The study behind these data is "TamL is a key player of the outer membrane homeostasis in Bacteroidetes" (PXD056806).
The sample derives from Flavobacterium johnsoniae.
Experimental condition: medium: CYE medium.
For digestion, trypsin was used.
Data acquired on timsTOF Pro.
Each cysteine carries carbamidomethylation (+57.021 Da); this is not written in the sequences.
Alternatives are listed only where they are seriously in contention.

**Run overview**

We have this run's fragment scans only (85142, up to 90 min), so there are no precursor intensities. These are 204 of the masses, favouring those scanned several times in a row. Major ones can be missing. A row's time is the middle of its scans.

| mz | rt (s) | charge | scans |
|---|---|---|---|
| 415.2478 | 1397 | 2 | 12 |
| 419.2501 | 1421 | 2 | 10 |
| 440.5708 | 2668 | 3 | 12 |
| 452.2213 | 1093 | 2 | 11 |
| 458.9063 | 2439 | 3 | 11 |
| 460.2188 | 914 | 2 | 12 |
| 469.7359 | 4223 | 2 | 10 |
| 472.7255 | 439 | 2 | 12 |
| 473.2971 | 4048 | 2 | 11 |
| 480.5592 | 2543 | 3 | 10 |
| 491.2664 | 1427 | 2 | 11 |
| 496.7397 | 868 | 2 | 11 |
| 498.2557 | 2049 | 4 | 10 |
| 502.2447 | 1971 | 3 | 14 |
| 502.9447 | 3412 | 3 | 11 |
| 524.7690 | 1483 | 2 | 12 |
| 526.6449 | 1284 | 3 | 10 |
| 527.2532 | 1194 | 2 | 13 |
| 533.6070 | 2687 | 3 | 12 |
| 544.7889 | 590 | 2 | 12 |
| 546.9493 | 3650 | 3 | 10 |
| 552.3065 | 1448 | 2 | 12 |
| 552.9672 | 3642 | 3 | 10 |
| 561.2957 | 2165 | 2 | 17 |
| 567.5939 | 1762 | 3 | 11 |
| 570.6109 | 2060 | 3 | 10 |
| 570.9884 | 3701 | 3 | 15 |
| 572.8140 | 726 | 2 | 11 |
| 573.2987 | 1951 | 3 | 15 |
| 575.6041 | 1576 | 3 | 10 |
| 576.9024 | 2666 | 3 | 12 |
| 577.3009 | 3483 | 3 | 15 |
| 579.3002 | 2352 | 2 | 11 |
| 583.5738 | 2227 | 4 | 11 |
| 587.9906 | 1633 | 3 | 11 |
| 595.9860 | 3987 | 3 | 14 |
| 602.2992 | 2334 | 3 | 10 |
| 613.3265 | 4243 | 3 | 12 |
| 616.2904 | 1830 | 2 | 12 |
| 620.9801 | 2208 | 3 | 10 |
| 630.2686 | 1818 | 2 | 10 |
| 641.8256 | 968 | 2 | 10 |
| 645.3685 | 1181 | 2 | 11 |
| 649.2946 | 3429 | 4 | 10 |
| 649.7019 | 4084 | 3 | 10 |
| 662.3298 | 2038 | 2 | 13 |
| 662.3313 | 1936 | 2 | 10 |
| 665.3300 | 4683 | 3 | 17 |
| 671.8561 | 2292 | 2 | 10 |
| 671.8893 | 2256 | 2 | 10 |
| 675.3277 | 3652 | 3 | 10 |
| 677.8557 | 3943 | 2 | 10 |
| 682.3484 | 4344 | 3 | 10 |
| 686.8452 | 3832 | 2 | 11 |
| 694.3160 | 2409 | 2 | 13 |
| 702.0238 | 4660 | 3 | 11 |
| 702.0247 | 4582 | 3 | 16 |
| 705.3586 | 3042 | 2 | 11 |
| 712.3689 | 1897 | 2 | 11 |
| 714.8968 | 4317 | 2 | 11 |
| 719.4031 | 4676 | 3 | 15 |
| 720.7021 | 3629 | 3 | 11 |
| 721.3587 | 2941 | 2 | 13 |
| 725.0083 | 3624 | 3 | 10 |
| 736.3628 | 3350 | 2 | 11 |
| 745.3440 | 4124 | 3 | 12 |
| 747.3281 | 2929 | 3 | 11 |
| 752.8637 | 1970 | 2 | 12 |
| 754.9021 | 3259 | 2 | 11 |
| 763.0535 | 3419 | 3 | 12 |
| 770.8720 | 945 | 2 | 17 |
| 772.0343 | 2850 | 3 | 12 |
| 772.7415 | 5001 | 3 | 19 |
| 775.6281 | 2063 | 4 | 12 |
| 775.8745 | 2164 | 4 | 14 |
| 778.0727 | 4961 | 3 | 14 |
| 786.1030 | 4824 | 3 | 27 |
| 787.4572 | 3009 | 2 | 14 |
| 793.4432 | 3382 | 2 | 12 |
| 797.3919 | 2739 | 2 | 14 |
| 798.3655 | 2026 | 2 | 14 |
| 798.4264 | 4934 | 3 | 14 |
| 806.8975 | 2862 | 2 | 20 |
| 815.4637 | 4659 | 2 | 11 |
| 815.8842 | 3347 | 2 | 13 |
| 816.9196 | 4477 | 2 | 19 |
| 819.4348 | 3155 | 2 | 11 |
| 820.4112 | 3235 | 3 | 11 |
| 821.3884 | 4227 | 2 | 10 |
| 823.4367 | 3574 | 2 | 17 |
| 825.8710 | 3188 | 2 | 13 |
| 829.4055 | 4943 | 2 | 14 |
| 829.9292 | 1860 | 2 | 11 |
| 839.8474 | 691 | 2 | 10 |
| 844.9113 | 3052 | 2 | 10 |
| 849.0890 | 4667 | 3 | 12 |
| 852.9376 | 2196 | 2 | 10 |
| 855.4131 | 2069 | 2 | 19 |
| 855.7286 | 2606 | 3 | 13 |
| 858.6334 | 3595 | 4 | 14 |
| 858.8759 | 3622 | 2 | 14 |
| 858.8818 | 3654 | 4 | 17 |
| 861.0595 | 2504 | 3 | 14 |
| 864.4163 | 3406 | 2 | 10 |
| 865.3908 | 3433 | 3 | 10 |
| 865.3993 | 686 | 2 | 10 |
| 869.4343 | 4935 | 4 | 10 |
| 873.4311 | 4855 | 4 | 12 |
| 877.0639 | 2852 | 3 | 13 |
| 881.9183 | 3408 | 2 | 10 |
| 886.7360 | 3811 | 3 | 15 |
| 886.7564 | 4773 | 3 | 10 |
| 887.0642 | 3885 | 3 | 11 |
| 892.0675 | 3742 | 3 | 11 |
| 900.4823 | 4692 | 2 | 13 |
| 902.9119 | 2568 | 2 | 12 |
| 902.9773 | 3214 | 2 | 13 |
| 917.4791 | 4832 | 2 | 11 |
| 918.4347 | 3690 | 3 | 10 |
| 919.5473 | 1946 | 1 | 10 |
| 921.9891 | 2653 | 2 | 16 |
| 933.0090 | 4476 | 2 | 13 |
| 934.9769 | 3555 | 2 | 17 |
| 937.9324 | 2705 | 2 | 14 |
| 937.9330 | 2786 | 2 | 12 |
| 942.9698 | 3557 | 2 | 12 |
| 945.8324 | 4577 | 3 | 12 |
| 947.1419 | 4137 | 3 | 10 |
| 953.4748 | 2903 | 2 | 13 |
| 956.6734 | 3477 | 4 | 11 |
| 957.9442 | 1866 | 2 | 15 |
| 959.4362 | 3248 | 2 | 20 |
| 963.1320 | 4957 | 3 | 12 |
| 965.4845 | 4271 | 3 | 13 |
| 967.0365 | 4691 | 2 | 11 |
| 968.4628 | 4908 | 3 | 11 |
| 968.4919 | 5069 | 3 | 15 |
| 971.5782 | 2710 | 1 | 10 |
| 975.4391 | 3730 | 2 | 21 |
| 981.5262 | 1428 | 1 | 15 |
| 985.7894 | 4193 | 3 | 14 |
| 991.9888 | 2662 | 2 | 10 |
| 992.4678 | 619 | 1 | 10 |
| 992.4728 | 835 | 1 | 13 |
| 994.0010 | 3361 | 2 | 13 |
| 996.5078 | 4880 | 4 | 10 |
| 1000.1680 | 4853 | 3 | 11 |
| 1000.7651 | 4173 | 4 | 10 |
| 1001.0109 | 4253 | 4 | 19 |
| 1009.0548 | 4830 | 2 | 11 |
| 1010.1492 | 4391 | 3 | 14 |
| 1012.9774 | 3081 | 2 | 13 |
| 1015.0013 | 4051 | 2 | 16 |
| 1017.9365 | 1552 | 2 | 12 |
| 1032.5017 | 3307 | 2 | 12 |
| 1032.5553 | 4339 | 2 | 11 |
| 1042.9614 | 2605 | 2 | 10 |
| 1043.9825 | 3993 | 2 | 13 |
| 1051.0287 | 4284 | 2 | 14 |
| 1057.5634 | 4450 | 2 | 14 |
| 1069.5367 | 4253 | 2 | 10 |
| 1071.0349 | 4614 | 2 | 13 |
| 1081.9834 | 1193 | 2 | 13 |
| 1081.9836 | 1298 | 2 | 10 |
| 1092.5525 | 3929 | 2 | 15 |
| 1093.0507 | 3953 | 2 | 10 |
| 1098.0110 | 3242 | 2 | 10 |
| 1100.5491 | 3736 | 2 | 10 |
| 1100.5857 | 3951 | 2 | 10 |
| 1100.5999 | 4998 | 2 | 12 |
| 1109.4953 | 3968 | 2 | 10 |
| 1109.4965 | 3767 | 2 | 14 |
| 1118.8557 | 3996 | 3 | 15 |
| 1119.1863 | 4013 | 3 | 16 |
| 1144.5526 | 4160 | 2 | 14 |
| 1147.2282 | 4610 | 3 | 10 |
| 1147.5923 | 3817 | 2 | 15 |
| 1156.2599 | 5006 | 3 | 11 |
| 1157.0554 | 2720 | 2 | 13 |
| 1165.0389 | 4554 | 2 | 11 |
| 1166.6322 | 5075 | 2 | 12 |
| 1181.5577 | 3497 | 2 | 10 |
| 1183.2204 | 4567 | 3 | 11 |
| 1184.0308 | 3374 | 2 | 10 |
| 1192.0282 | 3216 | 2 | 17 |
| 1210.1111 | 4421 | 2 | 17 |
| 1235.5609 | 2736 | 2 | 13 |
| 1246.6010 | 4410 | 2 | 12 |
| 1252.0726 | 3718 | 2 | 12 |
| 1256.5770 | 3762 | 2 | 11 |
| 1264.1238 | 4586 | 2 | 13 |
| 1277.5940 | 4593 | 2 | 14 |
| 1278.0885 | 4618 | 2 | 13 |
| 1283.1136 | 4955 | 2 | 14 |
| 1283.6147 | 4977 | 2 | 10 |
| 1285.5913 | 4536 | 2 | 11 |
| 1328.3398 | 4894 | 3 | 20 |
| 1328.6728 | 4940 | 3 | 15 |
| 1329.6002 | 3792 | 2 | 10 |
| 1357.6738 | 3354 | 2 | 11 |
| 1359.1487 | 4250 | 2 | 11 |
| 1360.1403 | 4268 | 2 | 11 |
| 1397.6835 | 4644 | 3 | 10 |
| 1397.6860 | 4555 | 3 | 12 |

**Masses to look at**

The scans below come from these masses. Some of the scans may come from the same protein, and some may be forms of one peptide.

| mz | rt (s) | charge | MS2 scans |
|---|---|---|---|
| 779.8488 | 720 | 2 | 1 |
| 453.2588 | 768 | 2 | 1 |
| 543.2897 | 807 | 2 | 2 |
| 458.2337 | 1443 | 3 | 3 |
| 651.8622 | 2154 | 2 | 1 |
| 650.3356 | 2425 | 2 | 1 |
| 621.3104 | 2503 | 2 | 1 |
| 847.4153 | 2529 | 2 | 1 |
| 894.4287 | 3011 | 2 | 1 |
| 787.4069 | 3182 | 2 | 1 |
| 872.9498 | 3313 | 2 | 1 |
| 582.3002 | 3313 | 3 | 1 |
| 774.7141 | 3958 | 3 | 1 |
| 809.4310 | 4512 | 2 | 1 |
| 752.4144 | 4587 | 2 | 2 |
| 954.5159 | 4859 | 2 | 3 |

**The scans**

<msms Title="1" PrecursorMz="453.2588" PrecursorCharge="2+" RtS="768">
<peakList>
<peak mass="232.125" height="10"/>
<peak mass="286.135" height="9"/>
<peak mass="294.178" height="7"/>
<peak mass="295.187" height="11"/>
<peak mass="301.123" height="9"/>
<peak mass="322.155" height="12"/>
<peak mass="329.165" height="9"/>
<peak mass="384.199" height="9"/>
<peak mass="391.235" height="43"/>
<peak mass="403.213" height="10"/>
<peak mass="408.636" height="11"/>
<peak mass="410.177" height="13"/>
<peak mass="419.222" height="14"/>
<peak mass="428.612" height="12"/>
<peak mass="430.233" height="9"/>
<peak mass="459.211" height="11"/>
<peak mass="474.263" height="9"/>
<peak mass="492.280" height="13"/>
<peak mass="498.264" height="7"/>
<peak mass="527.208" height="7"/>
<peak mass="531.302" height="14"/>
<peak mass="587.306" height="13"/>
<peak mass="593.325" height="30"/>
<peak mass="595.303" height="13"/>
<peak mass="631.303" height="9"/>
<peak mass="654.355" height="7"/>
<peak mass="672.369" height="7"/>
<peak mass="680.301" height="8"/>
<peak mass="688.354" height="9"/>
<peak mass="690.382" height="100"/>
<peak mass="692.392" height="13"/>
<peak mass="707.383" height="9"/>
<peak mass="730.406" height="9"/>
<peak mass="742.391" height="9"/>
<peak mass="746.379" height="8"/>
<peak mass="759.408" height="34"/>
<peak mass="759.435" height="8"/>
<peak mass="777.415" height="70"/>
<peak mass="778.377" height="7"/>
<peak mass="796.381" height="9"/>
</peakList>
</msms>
Top hit: KSPTTPFK - 99%
Assignments:
690.382 → y6
777.415 → y7
391.235 → y3
759.408 → b7
593.325 → y5
595.303 → b6-NH3
492.280 → y4
742.391 → b7-NH3
474.263 → y4-H2O
672.369 → y6-H2O
294.178 → y2
498.264 → b5-NH3

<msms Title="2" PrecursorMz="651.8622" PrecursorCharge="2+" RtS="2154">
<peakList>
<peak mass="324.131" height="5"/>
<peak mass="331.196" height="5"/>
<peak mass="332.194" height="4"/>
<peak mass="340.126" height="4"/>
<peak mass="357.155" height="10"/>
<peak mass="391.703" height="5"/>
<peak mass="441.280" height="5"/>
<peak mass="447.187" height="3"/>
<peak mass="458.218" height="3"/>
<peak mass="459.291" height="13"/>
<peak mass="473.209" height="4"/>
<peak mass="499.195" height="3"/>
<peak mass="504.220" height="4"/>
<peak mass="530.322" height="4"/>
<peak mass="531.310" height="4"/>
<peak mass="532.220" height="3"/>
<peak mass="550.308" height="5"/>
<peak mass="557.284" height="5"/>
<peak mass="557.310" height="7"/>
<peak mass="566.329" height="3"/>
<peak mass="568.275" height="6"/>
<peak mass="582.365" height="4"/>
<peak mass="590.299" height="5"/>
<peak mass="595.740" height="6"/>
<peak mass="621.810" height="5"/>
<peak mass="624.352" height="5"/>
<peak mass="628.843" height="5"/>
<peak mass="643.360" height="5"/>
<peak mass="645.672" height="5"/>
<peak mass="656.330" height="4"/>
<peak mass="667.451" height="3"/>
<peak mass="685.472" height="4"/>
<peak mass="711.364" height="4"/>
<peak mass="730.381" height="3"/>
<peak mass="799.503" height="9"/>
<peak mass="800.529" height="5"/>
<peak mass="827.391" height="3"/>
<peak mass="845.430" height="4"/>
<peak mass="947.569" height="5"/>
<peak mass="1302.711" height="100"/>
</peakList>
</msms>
Top hit: GNANFNIIKPSK - 99%
Assignments:
1302.711 → prec
459.291 → y4
357.155 → b4
799.503 → y7
331.196 → y3
441.280 → y4-H2O
340.126 → b4-NH3
504.220 → b5
667.451 → y6-H2O
566.329 → y10^2

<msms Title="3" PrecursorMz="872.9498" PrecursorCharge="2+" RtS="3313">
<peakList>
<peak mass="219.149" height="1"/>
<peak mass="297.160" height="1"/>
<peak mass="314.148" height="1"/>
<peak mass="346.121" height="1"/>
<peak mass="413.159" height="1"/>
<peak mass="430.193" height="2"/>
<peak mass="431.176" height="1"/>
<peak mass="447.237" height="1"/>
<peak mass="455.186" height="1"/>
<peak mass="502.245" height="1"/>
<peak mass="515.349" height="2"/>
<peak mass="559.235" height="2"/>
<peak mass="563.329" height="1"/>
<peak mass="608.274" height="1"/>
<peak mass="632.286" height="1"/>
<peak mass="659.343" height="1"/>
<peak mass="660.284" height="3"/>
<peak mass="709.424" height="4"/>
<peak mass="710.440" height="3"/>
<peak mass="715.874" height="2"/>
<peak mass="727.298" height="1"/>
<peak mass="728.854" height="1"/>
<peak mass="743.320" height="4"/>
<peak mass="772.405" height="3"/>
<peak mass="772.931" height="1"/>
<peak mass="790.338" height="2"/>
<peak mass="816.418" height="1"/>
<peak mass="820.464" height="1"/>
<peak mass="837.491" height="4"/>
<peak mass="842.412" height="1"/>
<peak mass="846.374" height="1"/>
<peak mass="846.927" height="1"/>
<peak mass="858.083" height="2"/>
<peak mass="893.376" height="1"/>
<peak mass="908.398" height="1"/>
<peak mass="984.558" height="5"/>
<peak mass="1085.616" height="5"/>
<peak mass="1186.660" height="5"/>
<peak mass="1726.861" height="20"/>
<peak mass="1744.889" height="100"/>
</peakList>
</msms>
Top hit: NSLDETTFQGHLLAAK - 98%
Assignments:
1744.889 → prec
984.558 → y9
1186.660 → y11
1085.616 → y10
709.424 → y7
743.320 → b7-H2O
837.491 → y8
772.405 → y14^2
660.284 → b6
515.349 → y5
559.235 → b5
430.193 → b4
715.874 → y13^2
908.398 → b8
297.160 → b3-H2O
728.854 → b13^2
820.464 → y8-NH3
346.121 → int. DET
413.159 → b4-NH3
632.286 → a6

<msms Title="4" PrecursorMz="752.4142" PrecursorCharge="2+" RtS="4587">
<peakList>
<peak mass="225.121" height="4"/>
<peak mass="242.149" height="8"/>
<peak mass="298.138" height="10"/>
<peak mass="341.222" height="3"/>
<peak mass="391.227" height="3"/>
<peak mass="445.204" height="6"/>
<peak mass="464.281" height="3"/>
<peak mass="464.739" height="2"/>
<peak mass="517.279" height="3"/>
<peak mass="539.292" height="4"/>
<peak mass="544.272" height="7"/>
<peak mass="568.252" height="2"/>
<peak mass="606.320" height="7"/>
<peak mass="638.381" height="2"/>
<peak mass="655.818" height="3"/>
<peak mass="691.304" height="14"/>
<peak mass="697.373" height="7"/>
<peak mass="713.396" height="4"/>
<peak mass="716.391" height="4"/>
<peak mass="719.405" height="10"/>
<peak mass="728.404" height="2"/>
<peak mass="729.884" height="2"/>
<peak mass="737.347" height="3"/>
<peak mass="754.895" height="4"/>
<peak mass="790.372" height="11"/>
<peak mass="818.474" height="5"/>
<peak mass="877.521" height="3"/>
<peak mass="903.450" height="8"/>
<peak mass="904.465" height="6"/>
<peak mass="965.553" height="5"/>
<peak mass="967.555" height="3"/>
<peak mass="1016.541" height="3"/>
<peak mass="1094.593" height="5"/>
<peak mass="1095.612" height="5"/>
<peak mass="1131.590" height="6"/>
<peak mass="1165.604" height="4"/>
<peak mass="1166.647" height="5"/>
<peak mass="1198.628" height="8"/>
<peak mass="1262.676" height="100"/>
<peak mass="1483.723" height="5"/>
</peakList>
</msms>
Top hit: LQPAEFVLAGSPFK - 99%
Assignments:
1262.676 → y12
719.405 → y7
298.138 → int. PAE
242.149 → b2
606.320 → y6
544.272 → int. PAEFV
445.204 → int. PAEF
818.474 → y8
1094.593 → y10
965.553 → y9
1165.604 → y11
225.121 → b2-NH3
539.292 → b5
391.227 → y3
517.279 → y5-H2O
Probably mixed in: LAGMNLLVEDWGGK [z=2] - y6 691.304, b7 713.396, y7 790.372, y8 903.450, y9 1016.541

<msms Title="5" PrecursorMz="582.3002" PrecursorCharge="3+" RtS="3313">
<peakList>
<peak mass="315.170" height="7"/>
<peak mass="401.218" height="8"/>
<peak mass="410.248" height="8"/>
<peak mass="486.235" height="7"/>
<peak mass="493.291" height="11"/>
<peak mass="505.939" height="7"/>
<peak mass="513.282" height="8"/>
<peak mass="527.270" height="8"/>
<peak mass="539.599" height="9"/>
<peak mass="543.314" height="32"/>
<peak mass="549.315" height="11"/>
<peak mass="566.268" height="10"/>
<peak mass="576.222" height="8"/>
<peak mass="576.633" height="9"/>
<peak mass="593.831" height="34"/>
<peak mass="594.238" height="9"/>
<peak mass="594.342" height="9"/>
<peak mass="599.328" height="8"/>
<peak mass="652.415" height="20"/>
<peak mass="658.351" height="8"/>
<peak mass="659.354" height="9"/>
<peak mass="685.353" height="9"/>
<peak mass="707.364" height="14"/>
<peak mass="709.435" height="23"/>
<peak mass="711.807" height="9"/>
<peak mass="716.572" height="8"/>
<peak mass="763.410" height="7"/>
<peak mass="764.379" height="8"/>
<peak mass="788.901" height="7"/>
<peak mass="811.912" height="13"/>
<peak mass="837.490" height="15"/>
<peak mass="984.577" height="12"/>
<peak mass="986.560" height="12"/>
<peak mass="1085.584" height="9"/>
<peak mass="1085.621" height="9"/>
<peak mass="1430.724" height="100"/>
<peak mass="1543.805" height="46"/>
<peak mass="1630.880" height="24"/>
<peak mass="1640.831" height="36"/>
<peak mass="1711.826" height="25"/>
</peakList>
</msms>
Same neutral mass as scan 3, in a different charge state and at about the same time. Recurring here: scan 3's y7, y8, y9 and y10.
Top hit: NSLDETTFQGHLLAAK - 95%
Assignments:
1430.724 → y13
1543.805 → y14
593.831 → y11^2
543.314 → y10^2
709.435 → y7
652.415 → y6
837.490 → y8
707.364 → y13-NH3^2
984.577 → y9
1085.621 → y10
576.633 → prec-NH3^3
764.379 → b14^2
658.351 → y12^2
763.410 → y14-H2O^2
315.170 → b3

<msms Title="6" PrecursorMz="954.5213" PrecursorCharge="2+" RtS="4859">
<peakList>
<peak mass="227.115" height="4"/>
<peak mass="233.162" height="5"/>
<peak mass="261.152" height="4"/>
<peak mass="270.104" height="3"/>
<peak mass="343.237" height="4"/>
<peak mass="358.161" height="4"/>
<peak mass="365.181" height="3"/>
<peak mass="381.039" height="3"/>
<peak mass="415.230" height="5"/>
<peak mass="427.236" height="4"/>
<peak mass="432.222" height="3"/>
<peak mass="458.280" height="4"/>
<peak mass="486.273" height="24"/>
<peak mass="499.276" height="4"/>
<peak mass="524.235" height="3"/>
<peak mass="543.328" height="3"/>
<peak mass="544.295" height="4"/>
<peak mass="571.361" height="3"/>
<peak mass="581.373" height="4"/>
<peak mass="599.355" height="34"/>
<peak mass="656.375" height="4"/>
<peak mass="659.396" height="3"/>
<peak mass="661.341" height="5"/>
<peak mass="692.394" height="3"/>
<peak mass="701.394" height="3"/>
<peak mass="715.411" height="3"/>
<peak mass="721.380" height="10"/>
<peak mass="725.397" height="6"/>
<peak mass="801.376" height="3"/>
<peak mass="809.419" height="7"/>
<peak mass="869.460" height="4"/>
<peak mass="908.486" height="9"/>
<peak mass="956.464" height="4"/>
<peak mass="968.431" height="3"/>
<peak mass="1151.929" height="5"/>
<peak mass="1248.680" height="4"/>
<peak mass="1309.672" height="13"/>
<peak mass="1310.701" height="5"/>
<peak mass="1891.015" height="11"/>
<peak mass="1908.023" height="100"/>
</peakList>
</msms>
Top hit: AGPLFIGSGSLVSNLFSNK - 90%
Assignments:
1908.023 → prec
599.355 → b6
486.273 → b5
1309.672 → y13
908.486 → y8
809.419 → y7
725.397 → b8-H2O
869.460 → b10-H2O
656.375 → b7
458.280 → a5
261.152 → y2
571.361 → a6

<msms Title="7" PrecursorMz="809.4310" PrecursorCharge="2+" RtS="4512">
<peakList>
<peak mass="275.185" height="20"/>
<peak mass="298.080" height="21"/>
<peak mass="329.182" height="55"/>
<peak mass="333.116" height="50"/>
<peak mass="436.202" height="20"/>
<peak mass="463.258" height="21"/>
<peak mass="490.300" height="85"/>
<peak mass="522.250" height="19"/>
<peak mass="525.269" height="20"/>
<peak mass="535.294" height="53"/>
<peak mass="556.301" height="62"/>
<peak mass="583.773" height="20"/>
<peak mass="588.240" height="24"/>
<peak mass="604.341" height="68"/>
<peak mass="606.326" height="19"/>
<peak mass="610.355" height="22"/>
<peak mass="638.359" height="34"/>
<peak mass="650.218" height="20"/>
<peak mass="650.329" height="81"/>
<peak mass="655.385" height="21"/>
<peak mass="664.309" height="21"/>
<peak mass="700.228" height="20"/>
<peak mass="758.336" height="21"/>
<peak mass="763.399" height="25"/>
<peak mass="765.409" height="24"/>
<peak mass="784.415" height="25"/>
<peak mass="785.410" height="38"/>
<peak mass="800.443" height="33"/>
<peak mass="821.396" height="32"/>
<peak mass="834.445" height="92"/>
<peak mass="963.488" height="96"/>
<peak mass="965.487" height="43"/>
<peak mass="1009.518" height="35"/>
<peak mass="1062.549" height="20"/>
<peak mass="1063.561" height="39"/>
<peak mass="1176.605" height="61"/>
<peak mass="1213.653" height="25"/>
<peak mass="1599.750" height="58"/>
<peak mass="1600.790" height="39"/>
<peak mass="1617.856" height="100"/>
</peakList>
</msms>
Top hit: ITNLNVEALDNFVR - 99%
Assignments:
1617.856 → prec
963.488 → y8
834.445 → y7
650.329 → y5
556.301 → b5
1176.605 → y10
329.182 → b3
535.294 → y4
638.359 → b6-NH3
800.443 → prec-H2O^2
784.415 → b7
763.399 → y6
655.385 → b6
1062.549 → y9

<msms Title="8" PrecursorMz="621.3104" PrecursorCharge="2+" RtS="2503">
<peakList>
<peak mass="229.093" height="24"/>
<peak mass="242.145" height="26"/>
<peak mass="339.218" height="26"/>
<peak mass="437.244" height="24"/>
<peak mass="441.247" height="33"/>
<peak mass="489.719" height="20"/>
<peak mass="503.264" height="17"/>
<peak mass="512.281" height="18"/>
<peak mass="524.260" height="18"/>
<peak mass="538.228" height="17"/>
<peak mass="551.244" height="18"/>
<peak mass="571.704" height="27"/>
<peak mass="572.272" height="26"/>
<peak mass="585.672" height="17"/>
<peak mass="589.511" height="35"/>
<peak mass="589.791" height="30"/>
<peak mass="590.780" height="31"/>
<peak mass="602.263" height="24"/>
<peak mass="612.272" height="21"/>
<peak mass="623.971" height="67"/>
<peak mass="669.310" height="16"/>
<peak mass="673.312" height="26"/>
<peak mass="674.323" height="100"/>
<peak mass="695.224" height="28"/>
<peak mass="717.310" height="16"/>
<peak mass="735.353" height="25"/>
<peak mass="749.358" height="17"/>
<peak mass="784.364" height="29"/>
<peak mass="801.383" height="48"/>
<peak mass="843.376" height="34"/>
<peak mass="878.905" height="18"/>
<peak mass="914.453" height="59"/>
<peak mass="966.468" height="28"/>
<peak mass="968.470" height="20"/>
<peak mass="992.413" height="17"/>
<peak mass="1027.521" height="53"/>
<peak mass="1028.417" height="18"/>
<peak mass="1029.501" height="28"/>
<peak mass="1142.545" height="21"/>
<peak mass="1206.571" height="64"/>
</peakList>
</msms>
Top hit: VNNLQFDTYK - 90%
Assignments:
914.453 → y7
801.383 → y6
441.247 → b4
784.364 → y6-NH3
673.312 → y5
1142.545 → y9

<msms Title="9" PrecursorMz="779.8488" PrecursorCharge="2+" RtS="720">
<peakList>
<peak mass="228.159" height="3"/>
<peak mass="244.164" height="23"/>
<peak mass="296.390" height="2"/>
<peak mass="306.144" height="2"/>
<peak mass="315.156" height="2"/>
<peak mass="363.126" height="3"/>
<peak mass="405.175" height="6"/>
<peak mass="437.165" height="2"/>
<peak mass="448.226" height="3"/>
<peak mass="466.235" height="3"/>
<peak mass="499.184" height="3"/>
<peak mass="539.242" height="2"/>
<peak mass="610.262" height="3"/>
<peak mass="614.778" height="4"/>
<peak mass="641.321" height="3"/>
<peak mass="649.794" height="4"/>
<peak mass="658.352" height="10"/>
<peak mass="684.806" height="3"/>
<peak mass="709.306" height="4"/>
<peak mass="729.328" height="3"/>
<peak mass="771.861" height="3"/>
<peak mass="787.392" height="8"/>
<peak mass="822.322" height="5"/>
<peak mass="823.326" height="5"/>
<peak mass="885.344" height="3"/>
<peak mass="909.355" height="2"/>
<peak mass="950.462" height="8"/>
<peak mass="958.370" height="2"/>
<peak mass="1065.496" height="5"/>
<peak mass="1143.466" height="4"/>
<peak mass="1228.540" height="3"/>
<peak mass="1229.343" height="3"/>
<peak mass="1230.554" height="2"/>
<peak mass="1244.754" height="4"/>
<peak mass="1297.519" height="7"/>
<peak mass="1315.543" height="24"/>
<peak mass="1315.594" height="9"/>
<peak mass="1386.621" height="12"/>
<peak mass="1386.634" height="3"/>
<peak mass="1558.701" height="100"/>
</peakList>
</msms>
Top hit: TAASYDYENGKDPK - 90%
Assignments:
1558.701 → prec
1315.543 → b12
244.164 → y2
1386.621 → y12
658.352 → y6
1315.594 → y11
787.392 → y7
950.462 → y8
1297.519 → b12-H2O
1065.496 → y9
614.778 → y10^2
729.328 → y13^2
1228.540 → y10
684.806 → y12-H2O^2
641.321 → y6-NH3
437.165 → int. ASYD

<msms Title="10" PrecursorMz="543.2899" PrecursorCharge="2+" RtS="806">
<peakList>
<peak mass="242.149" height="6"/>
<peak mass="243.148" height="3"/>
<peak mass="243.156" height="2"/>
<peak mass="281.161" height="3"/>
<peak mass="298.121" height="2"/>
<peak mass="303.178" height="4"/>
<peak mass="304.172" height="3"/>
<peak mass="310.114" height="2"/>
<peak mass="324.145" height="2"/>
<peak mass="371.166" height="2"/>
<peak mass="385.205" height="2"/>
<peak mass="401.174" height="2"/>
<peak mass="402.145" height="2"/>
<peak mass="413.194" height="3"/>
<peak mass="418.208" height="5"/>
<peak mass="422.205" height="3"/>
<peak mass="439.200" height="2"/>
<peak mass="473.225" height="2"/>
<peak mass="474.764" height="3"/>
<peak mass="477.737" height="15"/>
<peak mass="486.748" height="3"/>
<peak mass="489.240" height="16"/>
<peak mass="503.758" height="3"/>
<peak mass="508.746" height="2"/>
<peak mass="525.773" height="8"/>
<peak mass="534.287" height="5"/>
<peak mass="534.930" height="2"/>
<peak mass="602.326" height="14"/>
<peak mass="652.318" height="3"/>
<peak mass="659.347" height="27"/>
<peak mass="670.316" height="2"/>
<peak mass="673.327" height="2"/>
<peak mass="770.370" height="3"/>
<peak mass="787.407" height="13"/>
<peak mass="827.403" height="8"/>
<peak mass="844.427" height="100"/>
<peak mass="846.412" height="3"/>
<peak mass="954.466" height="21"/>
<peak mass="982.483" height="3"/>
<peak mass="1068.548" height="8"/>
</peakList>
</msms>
Top hit: LQGQGIADQR - 99%
Assignments:
844.427 → y8
659.347 → y6
489.240 → y4
477.737 → y9-H2O^2
602.326 → y5
787.407 → y7
827.403 → y8-NH3
242.149 → b2
418.208 → y3
534.287 → prec-H2O^2
303.178 → y2
486.748 → y9^2
281.161 → b3-H2O
371.166 → int. QGQG
401.174 → y3-NH3
385.205 → y7-H2O^2

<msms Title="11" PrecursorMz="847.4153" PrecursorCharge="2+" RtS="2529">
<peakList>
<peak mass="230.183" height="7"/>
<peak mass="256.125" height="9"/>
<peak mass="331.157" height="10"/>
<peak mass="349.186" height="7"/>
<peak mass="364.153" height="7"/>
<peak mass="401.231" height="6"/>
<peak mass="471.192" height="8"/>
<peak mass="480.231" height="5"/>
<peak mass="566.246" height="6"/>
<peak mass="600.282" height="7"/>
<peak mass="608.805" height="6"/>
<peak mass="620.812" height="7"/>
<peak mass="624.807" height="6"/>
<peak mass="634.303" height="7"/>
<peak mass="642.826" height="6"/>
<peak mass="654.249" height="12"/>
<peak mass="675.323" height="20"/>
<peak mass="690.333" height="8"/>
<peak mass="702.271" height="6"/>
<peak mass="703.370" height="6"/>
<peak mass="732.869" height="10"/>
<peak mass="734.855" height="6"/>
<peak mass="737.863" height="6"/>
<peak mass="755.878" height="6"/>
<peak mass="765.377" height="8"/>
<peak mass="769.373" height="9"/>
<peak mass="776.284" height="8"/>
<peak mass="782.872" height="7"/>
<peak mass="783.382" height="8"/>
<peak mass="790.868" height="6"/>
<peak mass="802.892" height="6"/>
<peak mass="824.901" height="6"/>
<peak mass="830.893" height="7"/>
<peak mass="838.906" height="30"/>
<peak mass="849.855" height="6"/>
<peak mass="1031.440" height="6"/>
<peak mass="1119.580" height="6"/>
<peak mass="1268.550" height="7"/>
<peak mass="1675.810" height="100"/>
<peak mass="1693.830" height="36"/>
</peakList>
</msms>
Top hit: no reliable match

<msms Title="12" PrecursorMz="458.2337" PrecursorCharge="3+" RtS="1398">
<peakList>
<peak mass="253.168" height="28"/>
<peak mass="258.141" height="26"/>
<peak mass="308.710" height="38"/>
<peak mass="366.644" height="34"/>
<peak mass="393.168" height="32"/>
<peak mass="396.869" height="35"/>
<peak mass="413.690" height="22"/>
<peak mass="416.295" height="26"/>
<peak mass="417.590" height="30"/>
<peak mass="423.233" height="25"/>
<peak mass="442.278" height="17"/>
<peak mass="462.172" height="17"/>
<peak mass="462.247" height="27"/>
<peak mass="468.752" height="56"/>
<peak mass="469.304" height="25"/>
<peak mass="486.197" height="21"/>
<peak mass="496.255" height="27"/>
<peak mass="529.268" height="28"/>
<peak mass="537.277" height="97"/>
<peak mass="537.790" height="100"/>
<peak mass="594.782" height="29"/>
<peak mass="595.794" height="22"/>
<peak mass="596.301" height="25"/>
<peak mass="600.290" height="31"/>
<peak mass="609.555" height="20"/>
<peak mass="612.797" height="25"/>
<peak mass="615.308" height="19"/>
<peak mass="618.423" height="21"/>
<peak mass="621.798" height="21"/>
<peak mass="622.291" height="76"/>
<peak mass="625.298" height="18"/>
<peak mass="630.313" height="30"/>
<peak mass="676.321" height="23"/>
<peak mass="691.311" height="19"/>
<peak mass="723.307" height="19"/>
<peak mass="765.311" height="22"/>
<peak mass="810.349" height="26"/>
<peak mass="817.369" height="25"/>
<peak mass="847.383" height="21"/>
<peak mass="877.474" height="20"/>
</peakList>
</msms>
Top hit: IADHIDRETFR - 90%
Assignments:
537.277 → y8^2
468.752 → y7^2
630.313 → y10^2
594.782 → y9^2
423.233 → y3
621.798 → y10-NH3^2

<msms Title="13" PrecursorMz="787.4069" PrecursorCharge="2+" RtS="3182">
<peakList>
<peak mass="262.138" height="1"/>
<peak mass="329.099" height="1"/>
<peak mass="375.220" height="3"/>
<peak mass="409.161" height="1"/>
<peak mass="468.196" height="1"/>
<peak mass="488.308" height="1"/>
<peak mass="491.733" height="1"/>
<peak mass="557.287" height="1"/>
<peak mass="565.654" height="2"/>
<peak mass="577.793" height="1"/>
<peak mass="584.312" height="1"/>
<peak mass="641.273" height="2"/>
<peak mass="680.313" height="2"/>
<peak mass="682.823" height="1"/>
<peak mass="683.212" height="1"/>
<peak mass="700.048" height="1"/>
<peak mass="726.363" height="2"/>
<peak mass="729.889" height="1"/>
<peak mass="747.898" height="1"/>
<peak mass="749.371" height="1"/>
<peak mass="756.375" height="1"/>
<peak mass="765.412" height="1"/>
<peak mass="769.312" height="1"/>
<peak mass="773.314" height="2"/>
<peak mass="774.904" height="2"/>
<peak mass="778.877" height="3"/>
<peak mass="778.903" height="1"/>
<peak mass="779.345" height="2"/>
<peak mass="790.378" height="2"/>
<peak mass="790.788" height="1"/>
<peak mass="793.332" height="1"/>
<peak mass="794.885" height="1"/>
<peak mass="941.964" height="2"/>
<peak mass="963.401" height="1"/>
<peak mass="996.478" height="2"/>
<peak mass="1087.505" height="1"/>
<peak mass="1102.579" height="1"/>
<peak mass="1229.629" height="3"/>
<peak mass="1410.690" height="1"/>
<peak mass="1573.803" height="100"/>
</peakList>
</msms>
Top hit: DKTQQQIDEILDK - 90%
Assignments:
1573.803 → prec
375.220 → y3
1229.629 → y10
488.308 → y4
262.138 → y2
729.889 → y12^2

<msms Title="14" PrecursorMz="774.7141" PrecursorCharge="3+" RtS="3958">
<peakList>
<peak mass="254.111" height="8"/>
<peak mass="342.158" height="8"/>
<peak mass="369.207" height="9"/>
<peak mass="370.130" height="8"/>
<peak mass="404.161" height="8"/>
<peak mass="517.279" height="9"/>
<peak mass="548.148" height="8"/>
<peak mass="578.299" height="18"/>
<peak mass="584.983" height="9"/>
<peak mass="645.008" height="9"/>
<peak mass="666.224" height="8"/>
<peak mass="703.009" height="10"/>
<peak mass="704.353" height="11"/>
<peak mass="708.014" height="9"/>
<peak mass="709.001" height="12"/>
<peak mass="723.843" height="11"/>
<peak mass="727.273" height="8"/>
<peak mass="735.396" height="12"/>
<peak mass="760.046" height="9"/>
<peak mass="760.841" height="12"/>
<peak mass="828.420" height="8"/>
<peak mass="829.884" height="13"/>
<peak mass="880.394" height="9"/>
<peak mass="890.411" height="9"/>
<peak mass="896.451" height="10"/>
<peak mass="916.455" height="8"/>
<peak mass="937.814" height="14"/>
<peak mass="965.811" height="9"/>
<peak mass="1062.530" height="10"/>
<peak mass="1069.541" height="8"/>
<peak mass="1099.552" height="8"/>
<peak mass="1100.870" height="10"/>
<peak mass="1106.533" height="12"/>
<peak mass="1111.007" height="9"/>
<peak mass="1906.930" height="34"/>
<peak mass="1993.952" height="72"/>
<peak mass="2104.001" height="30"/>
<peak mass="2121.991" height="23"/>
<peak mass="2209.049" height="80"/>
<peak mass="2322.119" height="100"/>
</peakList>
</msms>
Top hit: ISQSGYDCLTKEEKEFLFK - 45%; something else - 55%
Assignments:
2322.119 → prec
2209.049 → y18
1993.952 → y16
1906.930 → y15
2104.001 → y17-H2O
2121.991 → y17
916.455 → y14-H2O^2
1069.541 → y8

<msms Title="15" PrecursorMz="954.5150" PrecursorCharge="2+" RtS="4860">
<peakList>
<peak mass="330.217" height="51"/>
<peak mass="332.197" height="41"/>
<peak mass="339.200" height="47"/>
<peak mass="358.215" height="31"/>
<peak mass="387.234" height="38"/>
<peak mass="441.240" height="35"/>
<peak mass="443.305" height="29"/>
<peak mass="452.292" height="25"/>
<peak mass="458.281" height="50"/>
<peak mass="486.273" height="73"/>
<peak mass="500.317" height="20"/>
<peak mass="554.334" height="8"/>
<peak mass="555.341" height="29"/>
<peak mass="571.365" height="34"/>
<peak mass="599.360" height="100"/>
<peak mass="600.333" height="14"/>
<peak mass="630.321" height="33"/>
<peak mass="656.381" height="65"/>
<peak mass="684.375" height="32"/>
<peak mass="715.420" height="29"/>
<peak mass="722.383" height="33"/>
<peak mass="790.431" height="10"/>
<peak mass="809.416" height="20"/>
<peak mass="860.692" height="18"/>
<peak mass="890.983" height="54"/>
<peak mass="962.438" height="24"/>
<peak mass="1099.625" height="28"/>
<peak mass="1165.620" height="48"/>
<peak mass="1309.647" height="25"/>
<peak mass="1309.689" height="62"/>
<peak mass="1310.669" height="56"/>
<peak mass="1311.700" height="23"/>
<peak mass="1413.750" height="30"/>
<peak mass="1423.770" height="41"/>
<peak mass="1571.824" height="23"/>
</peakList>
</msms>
Same precursor as scan 6 and at about the same time. Shared peaks include scan 6's b5, b6, b7, y7 and y13.
Top hit: AGPLFIGSGSLVSNLFSNK - 90%
Assignments:
599.360 → b6
486.273 → b5
656.381 → b7
1309.689 → y13
1165.620 → y11
339.200 → b4
571.365 → a6
722.383 → y6
358.215 → int. PLF
1413.750 → b15
1099.625 → b12
809.416 → y7

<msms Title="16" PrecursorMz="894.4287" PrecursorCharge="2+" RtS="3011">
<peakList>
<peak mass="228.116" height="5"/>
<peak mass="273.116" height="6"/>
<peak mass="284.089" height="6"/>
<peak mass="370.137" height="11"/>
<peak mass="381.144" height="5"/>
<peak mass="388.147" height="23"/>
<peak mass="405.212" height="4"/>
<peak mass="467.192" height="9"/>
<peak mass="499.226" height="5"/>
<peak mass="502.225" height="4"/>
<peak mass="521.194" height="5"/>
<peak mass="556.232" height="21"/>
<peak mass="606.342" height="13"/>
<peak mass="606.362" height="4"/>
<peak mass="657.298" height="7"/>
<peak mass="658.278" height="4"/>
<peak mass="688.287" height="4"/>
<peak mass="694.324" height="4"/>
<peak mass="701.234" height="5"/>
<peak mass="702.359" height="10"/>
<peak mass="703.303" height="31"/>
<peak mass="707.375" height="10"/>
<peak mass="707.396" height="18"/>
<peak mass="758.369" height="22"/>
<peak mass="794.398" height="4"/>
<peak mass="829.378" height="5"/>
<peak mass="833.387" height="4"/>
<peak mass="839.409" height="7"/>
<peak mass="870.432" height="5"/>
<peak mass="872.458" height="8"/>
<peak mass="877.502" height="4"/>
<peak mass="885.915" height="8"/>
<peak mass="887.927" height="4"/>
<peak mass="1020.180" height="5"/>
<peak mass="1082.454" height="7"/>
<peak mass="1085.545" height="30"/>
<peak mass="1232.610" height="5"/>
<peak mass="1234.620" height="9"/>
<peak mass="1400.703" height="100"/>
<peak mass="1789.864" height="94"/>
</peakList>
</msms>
Top hit: NSADPAFSQYTSTGTLK - 90%
Assignments:
1400.703 → y13
703.303 → b7
1085.545 → y10
388.147 → b4
758.369 → y14^2
556.232 → b6
707.396 → y7
606.342 → y6
370.137 → b4-H2O
467.192 → b5-H2O
885.915 → prec-NH3^2
273.116 → b3
1232.610 → y11

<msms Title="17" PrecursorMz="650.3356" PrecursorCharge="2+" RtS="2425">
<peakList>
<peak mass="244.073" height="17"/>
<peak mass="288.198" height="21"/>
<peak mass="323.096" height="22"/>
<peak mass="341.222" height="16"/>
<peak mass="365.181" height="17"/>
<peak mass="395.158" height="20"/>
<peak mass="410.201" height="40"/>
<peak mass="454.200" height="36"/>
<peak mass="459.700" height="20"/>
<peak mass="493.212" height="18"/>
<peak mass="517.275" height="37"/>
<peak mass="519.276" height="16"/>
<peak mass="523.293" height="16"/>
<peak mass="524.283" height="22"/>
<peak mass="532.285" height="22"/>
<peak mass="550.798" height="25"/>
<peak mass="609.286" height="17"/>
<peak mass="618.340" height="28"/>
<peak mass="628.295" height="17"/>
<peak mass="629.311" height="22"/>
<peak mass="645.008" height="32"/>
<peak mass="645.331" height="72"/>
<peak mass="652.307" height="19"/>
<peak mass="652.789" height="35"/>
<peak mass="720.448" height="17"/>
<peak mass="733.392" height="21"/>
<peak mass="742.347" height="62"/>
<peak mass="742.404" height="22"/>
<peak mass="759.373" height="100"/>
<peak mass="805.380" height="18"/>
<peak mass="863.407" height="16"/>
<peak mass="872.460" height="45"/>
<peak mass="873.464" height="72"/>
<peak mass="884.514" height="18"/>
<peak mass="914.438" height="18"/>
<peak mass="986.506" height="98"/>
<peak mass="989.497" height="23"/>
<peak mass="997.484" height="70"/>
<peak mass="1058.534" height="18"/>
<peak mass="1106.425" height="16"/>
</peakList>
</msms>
Top hit: EALNLNQNDIR - 99%
Assignments:
759.373 → y6
986.506 → y8
645.331 → y5
742.347 → y6-NH3
872.460 → y7
410.201 → b4-H2O
517.275 → y4
288.198 → y2
628.295 → y5-NH3
523.293 → b5-H2O

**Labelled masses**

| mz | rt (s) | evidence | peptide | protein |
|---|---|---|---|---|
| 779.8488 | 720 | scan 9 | TAASYDYENGKDPK | Hypothetical lipoprotein (A5FHI9) |
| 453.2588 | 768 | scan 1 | KSPTTPFK | Membrane associated serine protease, rhomboid family (A0A1M5KS54) |
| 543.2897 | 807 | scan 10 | LQGQGIADQR | Regulator of protease activity HflC, stomatin/prohibitin superfamily (A0A1M5RKL2) |
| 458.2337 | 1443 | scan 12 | IADHIDRETFR | Superfamily II DNA and RNA helicase (A0A1M5M293) |
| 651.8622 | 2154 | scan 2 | GNANFNIIKPSK | AsmA family protein (A5FF12) |
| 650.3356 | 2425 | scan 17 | EALNLNQNDIR | AsmA family protein (A5FF12) |
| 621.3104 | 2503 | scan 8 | VNNLQFDTYK | AsmA family protein (A5FF12) |
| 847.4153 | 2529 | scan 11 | unknown | - |
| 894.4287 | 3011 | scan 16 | NSADPAFSQYTSTGTLK | Hypothetical lipoprotein (A5FHI9) |
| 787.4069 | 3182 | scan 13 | DKTQQQIDEILDK | Membrane associated serine protease, rhomboid family (A0A1M5KS54) |
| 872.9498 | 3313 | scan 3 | NSLDETTFQGHLLAAK | Lnb N-terminal periplasmic domain-containing protein (A5FN95) |
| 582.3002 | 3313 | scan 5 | NSLDETTFQGHLLAAK | Lnb N-terminal periplasmic domain-containing protein (A5FN95) |
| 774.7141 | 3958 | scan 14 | ISQSGYDCLTKEEKEFLFK (only a guess) | Membrane associated serine protease, rhomboid family (A0A1M5KS54), if the peptide is right |
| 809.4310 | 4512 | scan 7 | ITNLNVEALDNFVR | AsmA family protein (A5FF12) |
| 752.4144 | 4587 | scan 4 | LQPAEFVLAGSPFK | AsmA family protein (A5FF12) |
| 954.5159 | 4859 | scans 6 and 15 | AGPLFIGSGSLVSNLFSNK | Hypothetical lipoprotein (A5FHI9) |

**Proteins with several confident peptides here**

- Scans 1 and 13: 2 peptides of Membrane associated serine protease, rhomboid family (SAMN05444388_103192, A0A1M5KS54). These scans cover residues 225-232 and 253-265 of its 287 residues. Scan 14 may belong here too.
- Scans 2, 4, 7, 8 and 17: 5 peptides of AsmA family protein (Fjoh_3185, A5FF12). These scans cover residues 128-139, 398-408, 487-500, 605-618 and 827-836 of its 1090 residues.
- Scans 6, 9, 15 and 16: 3 peptides of Hypothetical lipoprotein (Fjoh_2310, A5FHI9). These scans cover residues 210-240 and 406-424 of its 443 residues.